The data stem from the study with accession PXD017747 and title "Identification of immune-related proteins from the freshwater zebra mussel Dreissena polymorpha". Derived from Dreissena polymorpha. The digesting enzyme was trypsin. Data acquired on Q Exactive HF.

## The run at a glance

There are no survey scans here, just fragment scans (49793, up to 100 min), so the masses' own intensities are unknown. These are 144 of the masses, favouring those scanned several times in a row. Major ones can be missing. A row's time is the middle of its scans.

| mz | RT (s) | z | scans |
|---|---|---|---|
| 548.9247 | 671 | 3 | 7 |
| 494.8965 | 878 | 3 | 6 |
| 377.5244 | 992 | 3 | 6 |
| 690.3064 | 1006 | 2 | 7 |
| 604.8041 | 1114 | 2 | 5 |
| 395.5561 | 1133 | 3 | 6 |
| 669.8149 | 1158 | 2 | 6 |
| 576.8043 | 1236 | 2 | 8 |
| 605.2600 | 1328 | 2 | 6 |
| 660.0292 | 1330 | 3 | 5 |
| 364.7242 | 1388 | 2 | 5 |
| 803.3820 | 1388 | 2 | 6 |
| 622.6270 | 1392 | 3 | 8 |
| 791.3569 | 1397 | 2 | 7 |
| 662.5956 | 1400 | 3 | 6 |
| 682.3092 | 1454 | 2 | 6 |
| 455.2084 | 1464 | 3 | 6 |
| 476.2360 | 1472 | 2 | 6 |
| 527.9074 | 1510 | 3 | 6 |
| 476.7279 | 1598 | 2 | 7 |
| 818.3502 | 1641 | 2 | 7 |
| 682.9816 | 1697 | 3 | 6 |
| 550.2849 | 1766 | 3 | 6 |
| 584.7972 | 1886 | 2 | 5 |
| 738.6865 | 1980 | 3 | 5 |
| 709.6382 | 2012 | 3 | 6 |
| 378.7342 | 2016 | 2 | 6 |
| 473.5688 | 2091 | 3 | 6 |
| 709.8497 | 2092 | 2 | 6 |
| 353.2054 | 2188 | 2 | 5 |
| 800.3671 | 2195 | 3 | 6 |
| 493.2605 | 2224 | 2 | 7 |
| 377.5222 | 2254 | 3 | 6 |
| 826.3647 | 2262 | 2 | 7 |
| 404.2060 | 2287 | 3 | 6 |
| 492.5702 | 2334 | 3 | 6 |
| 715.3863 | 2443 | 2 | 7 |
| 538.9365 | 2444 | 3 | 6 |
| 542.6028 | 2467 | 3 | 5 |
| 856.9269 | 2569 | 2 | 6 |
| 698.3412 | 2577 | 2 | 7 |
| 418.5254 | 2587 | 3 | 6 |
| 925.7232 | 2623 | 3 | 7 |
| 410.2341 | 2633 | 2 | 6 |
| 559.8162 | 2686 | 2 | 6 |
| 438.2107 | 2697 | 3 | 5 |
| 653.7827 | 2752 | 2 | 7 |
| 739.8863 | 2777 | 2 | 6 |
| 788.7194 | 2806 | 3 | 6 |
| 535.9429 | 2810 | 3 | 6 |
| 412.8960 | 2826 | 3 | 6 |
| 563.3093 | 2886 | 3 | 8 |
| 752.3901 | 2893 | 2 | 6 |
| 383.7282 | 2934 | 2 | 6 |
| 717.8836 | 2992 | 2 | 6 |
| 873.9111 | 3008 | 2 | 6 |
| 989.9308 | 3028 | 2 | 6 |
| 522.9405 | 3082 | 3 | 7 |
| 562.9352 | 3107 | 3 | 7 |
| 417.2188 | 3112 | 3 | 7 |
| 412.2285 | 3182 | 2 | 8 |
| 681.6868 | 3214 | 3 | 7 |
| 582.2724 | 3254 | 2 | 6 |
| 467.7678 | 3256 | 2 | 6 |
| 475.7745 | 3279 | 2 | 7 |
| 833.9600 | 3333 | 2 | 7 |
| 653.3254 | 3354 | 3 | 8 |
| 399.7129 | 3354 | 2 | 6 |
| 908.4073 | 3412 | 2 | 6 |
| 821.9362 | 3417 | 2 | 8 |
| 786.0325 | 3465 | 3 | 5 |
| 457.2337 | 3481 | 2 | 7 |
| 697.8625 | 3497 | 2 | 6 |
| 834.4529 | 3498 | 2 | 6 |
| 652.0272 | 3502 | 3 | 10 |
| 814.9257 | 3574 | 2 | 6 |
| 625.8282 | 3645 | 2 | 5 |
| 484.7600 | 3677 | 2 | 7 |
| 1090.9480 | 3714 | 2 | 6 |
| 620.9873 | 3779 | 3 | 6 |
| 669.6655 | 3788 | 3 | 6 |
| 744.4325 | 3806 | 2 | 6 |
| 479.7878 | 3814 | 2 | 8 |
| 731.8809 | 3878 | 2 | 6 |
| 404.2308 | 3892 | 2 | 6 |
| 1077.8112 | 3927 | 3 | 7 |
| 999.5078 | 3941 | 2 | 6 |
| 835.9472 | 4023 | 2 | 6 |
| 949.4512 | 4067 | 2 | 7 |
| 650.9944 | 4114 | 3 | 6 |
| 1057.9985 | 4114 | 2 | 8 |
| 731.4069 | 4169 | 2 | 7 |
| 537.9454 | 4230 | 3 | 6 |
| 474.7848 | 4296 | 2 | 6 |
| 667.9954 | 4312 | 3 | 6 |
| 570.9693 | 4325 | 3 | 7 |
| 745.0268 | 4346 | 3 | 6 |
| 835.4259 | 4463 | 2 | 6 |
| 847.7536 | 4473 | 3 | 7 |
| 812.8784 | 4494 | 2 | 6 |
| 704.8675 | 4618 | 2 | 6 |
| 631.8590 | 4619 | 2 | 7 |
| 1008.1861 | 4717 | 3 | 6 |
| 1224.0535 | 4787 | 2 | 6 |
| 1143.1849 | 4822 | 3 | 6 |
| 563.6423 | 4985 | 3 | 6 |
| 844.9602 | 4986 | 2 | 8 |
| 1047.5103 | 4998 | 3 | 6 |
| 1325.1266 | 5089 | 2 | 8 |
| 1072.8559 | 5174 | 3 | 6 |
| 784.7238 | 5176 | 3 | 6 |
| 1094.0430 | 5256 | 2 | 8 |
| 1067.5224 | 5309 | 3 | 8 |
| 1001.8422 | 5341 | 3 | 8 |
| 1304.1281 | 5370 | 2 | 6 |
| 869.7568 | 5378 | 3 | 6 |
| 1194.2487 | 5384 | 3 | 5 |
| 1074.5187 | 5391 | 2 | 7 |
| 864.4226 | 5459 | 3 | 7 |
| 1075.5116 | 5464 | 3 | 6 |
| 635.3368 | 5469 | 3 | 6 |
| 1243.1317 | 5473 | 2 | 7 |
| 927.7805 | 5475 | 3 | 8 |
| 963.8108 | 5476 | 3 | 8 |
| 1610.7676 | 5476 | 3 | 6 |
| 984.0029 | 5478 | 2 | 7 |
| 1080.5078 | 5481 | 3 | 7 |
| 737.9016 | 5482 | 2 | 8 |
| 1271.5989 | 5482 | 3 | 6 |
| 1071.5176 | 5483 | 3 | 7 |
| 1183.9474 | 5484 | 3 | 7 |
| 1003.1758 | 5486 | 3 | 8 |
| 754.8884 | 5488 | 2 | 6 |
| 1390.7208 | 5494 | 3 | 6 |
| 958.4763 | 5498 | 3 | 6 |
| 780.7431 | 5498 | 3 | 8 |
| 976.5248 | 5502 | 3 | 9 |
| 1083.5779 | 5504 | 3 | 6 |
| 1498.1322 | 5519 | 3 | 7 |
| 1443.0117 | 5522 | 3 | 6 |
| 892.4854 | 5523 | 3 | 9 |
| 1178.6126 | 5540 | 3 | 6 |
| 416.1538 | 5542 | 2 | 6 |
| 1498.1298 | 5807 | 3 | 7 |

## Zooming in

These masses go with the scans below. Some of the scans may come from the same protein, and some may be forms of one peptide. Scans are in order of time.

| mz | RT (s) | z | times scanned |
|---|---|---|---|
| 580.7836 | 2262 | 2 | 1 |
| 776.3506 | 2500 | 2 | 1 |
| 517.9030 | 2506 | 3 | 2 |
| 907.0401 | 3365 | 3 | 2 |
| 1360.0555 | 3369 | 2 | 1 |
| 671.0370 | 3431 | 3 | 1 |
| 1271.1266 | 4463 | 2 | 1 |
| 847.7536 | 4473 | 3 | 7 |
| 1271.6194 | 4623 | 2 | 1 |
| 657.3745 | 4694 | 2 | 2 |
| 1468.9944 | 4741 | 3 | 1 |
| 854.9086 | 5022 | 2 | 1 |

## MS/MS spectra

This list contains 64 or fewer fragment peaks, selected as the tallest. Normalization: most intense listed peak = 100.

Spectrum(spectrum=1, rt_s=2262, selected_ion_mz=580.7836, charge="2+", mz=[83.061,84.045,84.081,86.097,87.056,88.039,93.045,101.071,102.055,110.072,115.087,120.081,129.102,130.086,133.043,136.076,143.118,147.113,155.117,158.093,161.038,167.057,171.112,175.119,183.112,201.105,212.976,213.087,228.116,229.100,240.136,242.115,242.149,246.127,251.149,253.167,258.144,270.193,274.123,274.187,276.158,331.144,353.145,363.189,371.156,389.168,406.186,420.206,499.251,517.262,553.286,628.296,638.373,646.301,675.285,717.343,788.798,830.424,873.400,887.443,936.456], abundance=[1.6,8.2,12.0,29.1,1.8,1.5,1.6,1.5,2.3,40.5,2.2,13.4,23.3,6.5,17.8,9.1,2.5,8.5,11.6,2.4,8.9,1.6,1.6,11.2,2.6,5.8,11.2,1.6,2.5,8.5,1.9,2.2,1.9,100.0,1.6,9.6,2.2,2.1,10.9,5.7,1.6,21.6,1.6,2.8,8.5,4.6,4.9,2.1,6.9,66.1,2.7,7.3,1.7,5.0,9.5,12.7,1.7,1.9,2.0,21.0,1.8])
Peptide candidates:
- C(cam)IGIAEPGSEK: 99%
Protein: Pyrroline-5-carboxylate reductase (DPMN_182961, A0A9D4DHC7)
Fragment annotation: 246.127 = a2, 517.262 = y5, 86.097 = Imm-L/I, 129.102 = y1-18, 331.144 = b3, 887.443 = y9, 133.043 = a1, 717.343 = y7, 84.081 = Imm-K-17, 274.123 = b2, 147.113 = y1, 371.156 = int(EPGS), 84.045 = Imm-E-18, 628.296 = y6-18, 499.251 = y5-18, 130.086 = y1-17, 646.301 = y6, 363.189 = y3, 143.118 = int(IG-28), 102.055 = Imm-E, 258.144 = y2-18, 242.115 = int(PGS), 420.206 = y4, 830.424 = y8, 242.149 = int(GIA), 276.158 = y2, 171.112 = int(IG)

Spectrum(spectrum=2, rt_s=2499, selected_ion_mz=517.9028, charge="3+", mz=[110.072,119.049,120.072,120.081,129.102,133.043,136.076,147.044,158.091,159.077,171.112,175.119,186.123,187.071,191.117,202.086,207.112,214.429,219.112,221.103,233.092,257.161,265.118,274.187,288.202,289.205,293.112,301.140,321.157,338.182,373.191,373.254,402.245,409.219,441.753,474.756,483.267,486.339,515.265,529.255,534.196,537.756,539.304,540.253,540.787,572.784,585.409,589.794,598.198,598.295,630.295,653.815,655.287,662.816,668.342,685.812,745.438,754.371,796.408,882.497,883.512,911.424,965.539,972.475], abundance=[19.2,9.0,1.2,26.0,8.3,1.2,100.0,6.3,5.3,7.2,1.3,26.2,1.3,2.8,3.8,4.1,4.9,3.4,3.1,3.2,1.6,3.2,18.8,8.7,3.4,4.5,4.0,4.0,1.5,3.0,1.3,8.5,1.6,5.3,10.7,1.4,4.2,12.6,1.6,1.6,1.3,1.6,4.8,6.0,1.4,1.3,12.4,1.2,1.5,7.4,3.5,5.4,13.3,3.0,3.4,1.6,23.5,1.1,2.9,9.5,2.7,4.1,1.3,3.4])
Peptide candidates:
- DAFAAYDQEHQVR selected as M+2: 90%
Protein: Phosphomannomutase (DPMN_181014, A0A9D4I3B1)
Fragment annotation: 136.076 = Imm-Y, 175.119 = y1, 120.081 = Imm-F, 110.072 = Imm-H, 274.187 = y2, 159.077 = a2, 158.091 = y1-17, 539.304 = y4, 911.424 = y7, 191.117 = int(AF-28), 668.342 = y5, 257.161 = y2-17, 219.112 = int(AF), 796.408 = y6, 187.071 = b2, 402.245 = y3, 537.756 = y8^2+

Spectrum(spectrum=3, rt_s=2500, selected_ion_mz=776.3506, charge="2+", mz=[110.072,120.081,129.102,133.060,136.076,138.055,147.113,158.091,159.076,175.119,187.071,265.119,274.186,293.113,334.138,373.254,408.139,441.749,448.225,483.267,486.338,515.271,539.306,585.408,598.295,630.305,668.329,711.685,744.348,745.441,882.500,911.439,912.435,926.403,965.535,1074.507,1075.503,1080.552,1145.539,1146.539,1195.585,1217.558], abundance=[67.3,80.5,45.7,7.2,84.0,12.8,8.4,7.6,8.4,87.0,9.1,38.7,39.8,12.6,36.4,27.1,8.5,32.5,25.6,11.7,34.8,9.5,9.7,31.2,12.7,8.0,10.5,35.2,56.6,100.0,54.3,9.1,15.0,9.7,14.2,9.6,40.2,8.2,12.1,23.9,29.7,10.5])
Peptide candidates:
- DAFAAYDQEHQVR selected as M+2: 55%
- DAFAAYDQ(deam)EHQVR selected as M+1: 30%
Deamidation and a 13C precursor both add about 1 Da.
Protein: Phosphomannomutase (DPMN_181014, A0A9D4I3B1)
Fragment annotation (best match): 175.119 = y1, 136.076 = Imm-Y, 120.081 = Imm-F, 110.072 = Imm-H, 1075.503 = y8 iso1, 274.186 = y2, 334.138 = b3, 1146.539 = y9 iso1, 912.435 = y7 iso1, 1145.539 = y9, 539.306 = y4, 1074.507 = y8, 187.071 = b2, 911.439 = y7, 159.076 = a2, 158.091 = y1-17

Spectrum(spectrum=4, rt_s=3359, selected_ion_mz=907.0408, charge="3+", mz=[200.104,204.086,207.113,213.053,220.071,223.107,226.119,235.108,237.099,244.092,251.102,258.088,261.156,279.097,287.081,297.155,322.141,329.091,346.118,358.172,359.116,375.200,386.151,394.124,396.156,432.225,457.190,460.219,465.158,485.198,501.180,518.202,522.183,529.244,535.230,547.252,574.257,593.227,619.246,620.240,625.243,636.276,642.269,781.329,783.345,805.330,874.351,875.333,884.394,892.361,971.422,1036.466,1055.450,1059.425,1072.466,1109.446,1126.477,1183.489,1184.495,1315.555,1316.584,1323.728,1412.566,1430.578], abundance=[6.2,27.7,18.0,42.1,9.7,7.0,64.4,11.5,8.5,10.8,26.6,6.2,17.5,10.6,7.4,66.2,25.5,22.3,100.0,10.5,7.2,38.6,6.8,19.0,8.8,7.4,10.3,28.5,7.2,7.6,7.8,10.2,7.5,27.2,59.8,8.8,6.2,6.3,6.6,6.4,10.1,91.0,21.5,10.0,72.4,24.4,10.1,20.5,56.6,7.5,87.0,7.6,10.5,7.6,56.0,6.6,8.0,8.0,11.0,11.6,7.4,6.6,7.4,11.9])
Peptide candidates:
- NAC(cam)PQAYSYAYDDQTSTFTC(cam)NNK: 99%
Protein: Thaumatin-like protein (DPMN_098697, A0A9D4LCL7)
Fragment annotation: 346.118 = b3, 636.276 = y5, 971.422 = y8, 783.345 = y6, 297.155 = int(PQA), 226.119 = int(PQ), 535.230 = y4, 884.394 = y7, 1072.466 = y9, 375.200 = y3, 460.219 = int(PQAY), 251.102 = int(YS), 322.141 = int(AYS), 805.330 = b7, 329.091 = b3-17, 642.269 = b6, 875.333 = b8-17, 394.124 = int(YDD), 207.113 = int(AY-28), 261.156 = y2, 1430.578 = y12, 1315.555 = y11, 235.108 = int(AY), 244.092 = int(DQ), 279.097 = int(YD), 1055.450 = y9-17, 358.172 = y3-17, 518.202 = y4-17, 874.351 = b8-18, 625.243 = b6-17, 547.252 = int(PQAYS), 892.361 = b8, 522.183 = int(YDDQ), 1412.566 = y12-18, 465.158 = int(AYDD), 223.107 = int(YS-28), 386.151 = int(C(cam)PQ), 1109.446 = b10-17, 619.246 = y5-17, 258.088 = int(C(cam)P), 200.104 = int(QA)

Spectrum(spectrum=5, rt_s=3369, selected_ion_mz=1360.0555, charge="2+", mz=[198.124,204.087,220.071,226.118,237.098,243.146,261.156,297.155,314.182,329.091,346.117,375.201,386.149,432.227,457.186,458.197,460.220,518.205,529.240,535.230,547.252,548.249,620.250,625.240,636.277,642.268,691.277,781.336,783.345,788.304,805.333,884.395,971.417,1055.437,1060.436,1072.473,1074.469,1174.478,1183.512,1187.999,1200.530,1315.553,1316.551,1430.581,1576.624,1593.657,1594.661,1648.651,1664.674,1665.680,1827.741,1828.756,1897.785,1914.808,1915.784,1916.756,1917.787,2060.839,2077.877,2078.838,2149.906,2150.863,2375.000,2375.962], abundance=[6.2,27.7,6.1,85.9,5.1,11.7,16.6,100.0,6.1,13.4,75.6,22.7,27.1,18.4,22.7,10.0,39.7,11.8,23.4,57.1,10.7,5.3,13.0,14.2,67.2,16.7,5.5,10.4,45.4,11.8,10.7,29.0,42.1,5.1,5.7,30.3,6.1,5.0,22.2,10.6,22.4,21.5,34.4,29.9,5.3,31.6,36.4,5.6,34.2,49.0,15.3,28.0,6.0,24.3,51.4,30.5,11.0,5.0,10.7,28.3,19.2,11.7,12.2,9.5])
The same neutral mass as scan 4, at another charge and at about the same time. Recurring here: that scan's y4, y5, y6, y7, y8, y9, y11 and y12.
Peptide candidates:
- NAC(cam)PQAYSYAYDDQTSTFTC(cam)NNK: 99%
Protein: Thaumatin-like protein (DPMN_098697, A0A9D4LCL7)
Fragment annotation: 297.155 = int(PQA), 226.118 = int(PQ), 346.117 = b3, 636.277 = y5, 535.230 = y4, 1665.680 = y14 iso1, 783.345 = y6, 971.417 = y8, 460.220 = int(PQAY), 1594.661 = y13 iso1, 1316.551 = y11 iso1, 1664.674 = y14, 1593.657 = y13, 1072.473 = y9, 1430.581 = y12, 884.395 = y7, 1828.756 = y15 iso1, 386.149 = int(C(cam)PQ), 1914.808 = y16, 375.201 = y3, 457.186 = int(AC(cam)PQ), 1200.530 = y10, 1183.512 = y10-17, 1315.553 = y11, 642.268 = b6, 261.156 = y2, 1827.741 = y15, 625.240 = b6-17, 329.091 = b3-17, 788.304 = b7-17, 518.205 = y4-17, 243.146 = y2-18, 805.333 = b7, 547.252 = int(PQAYS), 2077.877 = y17, 198.124 = int(PQ-28), 1897.785 = y16-17, 1576.624 = y13-17, 1055.437 = b9, 2060.839 = y17-17

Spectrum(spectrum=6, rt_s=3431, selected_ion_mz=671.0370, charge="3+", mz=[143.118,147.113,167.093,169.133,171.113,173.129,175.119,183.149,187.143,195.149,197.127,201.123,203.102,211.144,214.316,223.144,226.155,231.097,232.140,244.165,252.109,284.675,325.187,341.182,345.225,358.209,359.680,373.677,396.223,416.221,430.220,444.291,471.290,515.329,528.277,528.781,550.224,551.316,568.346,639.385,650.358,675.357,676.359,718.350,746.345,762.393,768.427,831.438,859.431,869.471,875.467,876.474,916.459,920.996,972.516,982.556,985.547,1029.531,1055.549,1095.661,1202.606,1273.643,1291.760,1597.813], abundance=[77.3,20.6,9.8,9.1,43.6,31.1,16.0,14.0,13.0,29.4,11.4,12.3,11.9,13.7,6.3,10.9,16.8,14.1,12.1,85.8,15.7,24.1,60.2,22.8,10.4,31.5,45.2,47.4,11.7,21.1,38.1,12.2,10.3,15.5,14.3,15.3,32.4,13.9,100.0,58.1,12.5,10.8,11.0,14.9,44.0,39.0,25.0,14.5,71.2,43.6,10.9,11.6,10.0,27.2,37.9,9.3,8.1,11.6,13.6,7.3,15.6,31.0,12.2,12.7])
Peptide candidates: no confident match

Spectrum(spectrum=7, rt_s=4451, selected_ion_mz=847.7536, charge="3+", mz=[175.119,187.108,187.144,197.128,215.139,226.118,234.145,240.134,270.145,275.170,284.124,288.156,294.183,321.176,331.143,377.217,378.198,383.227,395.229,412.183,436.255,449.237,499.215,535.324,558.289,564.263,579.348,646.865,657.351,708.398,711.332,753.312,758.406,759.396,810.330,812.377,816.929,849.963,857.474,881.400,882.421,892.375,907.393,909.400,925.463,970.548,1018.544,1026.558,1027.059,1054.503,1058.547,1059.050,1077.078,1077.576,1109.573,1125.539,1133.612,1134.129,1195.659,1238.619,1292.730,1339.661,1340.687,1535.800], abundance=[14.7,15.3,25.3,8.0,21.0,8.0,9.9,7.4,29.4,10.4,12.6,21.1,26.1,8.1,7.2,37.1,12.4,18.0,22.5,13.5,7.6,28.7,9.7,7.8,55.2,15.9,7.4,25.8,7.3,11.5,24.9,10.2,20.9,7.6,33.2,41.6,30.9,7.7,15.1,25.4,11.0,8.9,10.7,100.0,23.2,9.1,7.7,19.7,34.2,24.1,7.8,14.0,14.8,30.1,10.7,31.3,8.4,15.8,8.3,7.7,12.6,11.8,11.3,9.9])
Peptide candidates:
- GVHC(cam)NGAGGVPPVTLAEITFDAGSSK: 99%
Protein: Thaumatin-like protein (DPMN_098697, A0A9D4LCL7)
Fragment annotation: 909.400 = b10, 812.377 = y8, 810.330 = b9, 1125.539 = y11, 816.929 = y16^2+, 449.237 = y5, 294.183 = int(VPP), 881.400 = a10, 711.332 = y7, 1054.503 = y10, 925.463 = y9, 395.229 = int(PPVT), 564.263 = y6, 378.198 = y4, 1339.661 = y13, 753.312 = b8, 1535.800 = y15, 234.145 = y2, 892.375 = b10-17, 321.176 = y3, 1238.619 = y12, 759.396 = y15-18^2+, 579.348 = int(PPVTLA)

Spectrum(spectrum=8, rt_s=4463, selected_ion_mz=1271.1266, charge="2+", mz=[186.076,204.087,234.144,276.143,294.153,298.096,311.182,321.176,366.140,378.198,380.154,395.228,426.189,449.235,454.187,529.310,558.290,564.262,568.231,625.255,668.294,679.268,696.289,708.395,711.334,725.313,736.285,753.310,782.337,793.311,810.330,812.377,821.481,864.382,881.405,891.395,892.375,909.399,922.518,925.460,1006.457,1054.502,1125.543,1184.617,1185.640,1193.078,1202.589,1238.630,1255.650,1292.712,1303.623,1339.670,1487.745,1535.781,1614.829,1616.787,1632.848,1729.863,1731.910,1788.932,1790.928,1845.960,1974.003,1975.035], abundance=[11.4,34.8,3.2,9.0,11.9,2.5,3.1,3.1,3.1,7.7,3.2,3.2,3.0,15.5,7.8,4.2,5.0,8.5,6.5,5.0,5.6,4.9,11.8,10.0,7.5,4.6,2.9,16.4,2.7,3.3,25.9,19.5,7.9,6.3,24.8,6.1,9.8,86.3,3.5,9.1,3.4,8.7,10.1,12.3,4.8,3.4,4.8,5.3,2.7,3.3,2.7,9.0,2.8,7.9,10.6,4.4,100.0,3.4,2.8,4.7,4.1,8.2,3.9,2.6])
The same neutral mass as scan 7, at another charge and at about the same time. The peaks in common include scan 7's y7, y8, y9, y10, y11, y12, y13 and y15.
Peptide candidates:
- GVHC(cam)NGAGGVPPVTLAEITFDAGSSK: 99%
Protein: Thaumatin-like protein (DPMN_098697, A0A9D4LCL7)
Fragment annotation: 1632.848 = y16, 909.399 = b10, 810.330 = b9, 881.405 = a10, 812.377 = y8, 753.310 = b8, 449.235 = y5, 294.153 = b3, 696.289 = b7, 1614.829 = y16-18, 1125.543 = y11, 892.375 = b10-17, 925.460 = y9, 276.143 = b3-18, 1339.670 = y13, 1054.502 = y10, 564.262 = y6, 1845.960 = y19, 1535.781 = y15, 454.187 = b4, 378.198 = y4, 711.334 = y7, 568.231 = b5, 891.395 = b10-18, 668.294 = a7, 1238.630 = y12, 625.255 = b6, 679.268 = b7-17, 1788.932 = y18, 725.313 = a8, 1616.787 = b17, 1974.003 = y21, 1006.457 = b11, 1193.078 = y24^2+, 1729.863 = b18, 793.311 = b9-17, 395.228 = int(PPVT), 234.144 = y2, 321.176 = y3, 426.189 = a4, 736.285 = b8-17, 1487.745 = b16, 1731.910 = y17, 1303.623 = b14, 782.337 = a9, 298.096 = int(HC(cam))

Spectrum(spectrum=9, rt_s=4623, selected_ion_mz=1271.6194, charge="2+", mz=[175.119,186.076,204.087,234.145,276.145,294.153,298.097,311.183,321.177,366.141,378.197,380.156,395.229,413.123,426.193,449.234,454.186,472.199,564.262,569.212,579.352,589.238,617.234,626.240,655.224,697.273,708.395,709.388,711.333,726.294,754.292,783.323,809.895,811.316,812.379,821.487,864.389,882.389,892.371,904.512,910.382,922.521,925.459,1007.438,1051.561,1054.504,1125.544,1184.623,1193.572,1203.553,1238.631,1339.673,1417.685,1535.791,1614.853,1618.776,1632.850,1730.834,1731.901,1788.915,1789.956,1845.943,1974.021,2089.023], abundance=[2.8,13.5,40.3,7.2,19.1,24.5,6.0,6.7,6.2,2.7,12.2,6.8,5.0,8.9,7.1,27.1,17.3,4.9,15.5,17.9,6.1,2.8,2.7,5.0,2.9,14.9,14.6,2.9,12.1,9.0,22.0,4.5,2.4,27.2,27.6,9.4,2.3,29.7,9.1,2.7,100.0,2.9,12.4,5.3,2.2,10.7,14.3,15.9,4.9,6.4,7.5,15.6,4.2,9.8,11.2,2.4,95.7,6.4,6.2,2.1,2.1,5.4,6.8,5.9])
Compared with scan 7, the neutral mass is about 0.99 Da heavier. Shared peaks include that scan's y7, y8, y9, y10, y11, y12, y13 and y15. Shifted by that mass: that scan's b8 to 754.292, b9 to 811.316, b10 to 910.382.
Peptide candidates:
- GVHC(cam)N(deam)GAGGVPPVTLAEITFDAGSSK: 99%
Protein: Thaumatin-like protein (DPMN_098697, A0A9D4LCL7)
Fragment annotation: 910.382 = b10, 1632.850 = y16, 882.389 = a10, 812.379 = y8, 811.316 = b9, 449.234 = y5, 294.153 = b3, 754.292 = b8, 276.145 = b3-18, 569.212 = b5, 454.186 = b4, 1339.673 = y13, 564.262 = y6, 697.273 = b7, 1125.544 = y11, 925.459 = y9, 378.197 = y4, 711.333 = y7, 1614.853 = y16-18, 1054.504 = y10, 1535.791 = y15, 892.371 = b10-18, 726.294 = a8, 413.123 = int(HC(cam)N(deam)), 1238.631 = y12, 234.145 = y2, 426.193 = a4, 1974.021 = y21, 1203.553 = b13, 1730.834 = b18, 321.177 = y3, 1731.901 = y17, 579.352 = int(PPVTLA), 298.097 = int(HC(cam)), 2089.023 = y22, 1845.943 = y19, 1007.438 = b11, 626.240 = b6, 395.229 = int(PPVT), 1193.572 = y24^2+, 783.323 = a9, 1417.685 = b15, 1788.915 = y18

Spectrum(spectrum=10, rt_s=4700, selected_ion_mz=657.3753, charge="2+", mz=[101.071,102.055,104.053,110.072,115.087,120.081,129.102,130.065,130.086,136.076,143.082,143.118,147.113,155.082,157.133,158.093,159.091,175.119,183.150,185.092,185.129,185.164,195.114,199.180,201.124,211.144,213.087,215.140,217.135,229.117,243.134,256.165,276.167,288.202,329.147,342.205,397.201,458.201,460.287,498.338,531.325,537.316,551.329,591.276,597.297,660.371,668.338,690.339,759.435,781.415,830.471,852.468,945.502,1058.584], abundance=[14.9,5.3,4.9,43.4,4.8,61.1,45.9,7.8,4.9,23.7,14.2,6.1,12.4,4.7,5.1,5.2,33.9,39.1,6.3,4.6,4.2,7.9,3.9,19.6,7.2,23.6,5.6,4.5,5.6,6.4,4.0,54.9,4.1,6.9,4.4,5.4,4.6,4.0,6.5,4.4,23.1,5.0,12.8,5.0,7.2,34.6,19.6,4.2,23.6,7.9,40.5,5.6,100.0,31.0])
Peptide candidates:
- AALIDAVEAATLR: 99%
Protein: Pyrroline-5-carboxylate reductase (DPMN_182961, A0A9D4DHC7)
Fragment annotation: 945.502 = y9, 256.165 = b3, 830.471 = y8, 175.119 = y1, 660.371 = y6, 1058.584 = y10, 759.435 = y7, 531.325 = y5, 143.082 = b2, 201.124 = int(ID-28), 288.202 = y2, 460.287 = y4, 229.117 = int(ID), 342.205 = int(LID), 102.055 = Imm-E, 158.093 = y1-17, 157.133 = int(AL-28), 115.087 = a2, 215.140 = int(TL), 185.129 = int(AL)

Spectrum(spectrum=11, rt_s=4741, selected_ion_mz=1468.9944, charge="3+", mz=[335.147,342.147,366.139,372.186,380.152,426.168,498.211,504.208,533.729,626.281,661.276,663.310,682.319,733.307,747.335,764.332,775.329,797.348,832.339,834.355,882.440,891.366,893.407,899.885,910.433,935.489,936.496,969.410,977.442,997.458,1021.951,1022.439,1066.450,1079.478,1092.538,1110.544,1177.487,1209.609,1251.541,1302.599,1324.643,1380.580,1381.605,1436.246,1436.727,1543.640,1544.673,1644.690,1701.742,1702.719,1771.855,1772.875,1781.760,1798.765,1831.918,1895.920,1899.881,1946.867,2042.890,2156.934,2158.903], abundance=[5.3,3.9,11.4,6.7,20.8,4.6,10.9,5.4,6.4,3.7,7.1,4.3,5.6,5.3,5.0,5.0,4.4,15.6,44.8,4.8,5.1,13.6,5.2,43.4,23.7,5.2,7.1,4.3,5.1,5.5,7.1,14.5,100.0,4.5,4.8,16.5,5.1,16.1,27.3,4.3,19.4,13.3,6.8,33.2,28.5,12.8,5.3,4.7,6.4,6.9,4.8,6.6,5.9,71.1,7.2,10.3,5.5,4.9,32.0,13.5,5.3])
Peptide candidates:
- KQDFYDISLVDGYNIQM(ox)SINPFPGTYEGQPHGNYYC(cam)R selected as M+2: 35%
- KQDFYDISLVDGYNIQ(deam)M(ox)SINPFPGTYEGQPHGNYYC(cam)R selected as M+1: 25%
- KQDFYDISLVDGYNIQM(ox)SIN(deam)PFPGTYEGQPHGNYYC(cam)R selected as M+1: 25%
- KQDFYDISLVDGYN(deam)IQM(ox)SINPFPGTYEGQPHGNYYC(cam)R selected as M+1: 10%
Deamidation and a 13C precursor both add about 1 Da.
Protein: Thaumatin-like protein (DPMN_098697, A0A9D4LCL7)
Fragment annotation (best match): 1066.450 = y8, 1798.765 = y15, 832.339 = y6, 899.885 = y15^2+, 2042.890 = y17, 1251.541 = y10, 910.433 = b7, 1324.643 = b11, 1110.544 = b9, 1209.609 = b10, 797.348 = b6, 891.366 = y15-17^2+, 2156.934 = y18, 1380.580 = y11, 1543.640 = y12, 498.211 = y3, 661.276 = y4, 1021.951 = y17^2+, 372.186 = b3, 533.729 = y8^2+, 1781.760 = y15-17, 682.319 = b5, 1899.881 = b16, 997.458 = b8, 335.147 = y2, 893.407 = b7-17, 1177.487 = y9-17, 882.440 = a7, 1771.855 = b15, 1092.538 = b9-18, 1644.690 = y13, 426.168 = int(DFY), 775.329 = y5, 969.410 = y7, 663.310 = int(PFPGTY), 626.281 = y10^2+

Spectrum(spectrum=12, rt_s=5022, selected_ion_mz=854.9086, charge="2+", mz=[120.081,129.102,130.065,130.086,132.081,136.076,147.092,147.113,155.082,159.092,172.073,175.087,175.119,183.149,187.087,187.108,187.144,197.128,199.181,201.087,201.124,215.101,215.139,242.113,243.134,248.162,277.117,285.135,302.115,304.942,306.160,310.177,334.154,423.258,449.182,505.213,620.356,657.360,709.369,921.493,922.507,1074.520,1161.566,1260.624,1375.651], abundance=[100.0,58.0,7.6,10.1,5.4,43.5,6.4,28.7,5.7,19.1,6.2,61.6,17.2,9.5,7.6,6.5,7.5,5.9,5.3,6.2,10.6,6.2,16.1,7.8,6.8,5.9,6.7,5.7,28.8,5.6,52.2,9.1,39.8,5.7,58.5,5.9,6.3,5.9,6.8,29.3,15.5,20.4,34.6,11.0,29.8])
Peptide candidates:
- FWDVSGSC(cam)LSFLYK: 99%
Protein: Lethal giant larvae homologue 2 domain-containing protein (DPMN_035225, A0A9D4RMQ0)
Fragment annotation: 120.081 = Imm-F, 449.182 = b3, 129.102 = y1-18, 306.160 = a2, 136.076 = Imm-Y, 334.154 = b2, 1161.566 = y10, 1375.651 = y12, 302.115 = int(WD), 147.113 = y1, 1074.520 = y9, 159.092 = Imm-W, 1260.624 = y11, 201.124 = int(LS), 130.086 = y1-17, 310.177 = y2, 187.108 = int(VS), 215.101 = int(DV), 657.360 = y5, 423.258 = y3

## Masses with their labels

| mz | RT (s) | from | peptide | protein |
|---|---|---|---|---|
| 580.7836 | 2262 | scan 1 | C(cam)IGIAEPGSEK | Pyrroline-5-carboxylate reductase (A0A9D4DHC7) |
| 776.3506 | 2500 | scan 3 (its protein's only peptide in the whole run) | DAFAAYDQEHQVR selected as M+2 (uncertain) | Phosphomannomutase (A0A9D4I3B1) (rests on one peptide) |
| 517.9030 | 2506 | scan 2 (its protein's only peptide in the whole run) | DAFAAYDQEHQVR selected as M+2 | Phosphomannomutase (A0A9D4I3B1) (rests on one peptide) |
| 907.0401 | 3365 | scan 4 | NAC(cam)PQAYSYAYDDQTSTFTC(cam)NNK | Thaumatin-like protein (A0A9D4LCL7) |
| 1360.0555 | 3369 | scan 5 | NAC(cam)PQAYSYAYDDQTSTFTC(cam)NNK | Thaumatin-like protein (A0A9D4LCL7) |
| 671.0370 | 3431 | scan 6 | unassigned | - |
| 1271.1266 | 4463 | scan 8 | GVHC(cam)NGAGGVPPVTLAEITFDAGSSK | Thaumatin-like protein (A0A9D4LCL7) |
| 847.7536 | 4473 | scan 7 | GVHC(cam)NGAGGVPPVTLAEITFDAGSSK | Thaumatin-like protein (A0A9D4LCL7) |
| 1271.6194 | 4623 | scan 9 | GVHC(cam)N(deam)GAGGVPPVTLAEITFDAGSSK | Thaumatin-like protein (A0A9D4LCL7) |
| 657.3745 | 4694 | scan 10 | AALIDAVEAATLR | Pyrroline-5-carboxylate reductase (A0A9D4DHC7) |
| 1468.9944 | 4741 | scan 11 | KQDFYDISLVDGYNIQM(ox)SINPFPGTYEGQPHGNYYC(cam)R selected as M+2 (uncertain) | Thaumatin-like protein (A0A9D4LCL7) |
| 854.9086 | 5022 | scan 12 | FWDVSGSC(cam)LSFLYK | Lethal giant larvae homologue 2 domain-containing protein (A0A9D4RMQ0) |

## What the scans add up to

- Scans 1 and 10: 2 peptides of Pyrroline-5-carboxylate reductase (DPMN_182961, A0A9D4DHC7). These scans cover residues 163-173 and 260-272 of its 282 residues.
- Scans 4, 5, 7, 8, 9 and 11: 3 peptides of Thaumatin-like protein (DPMN_098697, A0A9D4LCL7). These scans cover residues 82-144 and 206-228 of its 241 residues.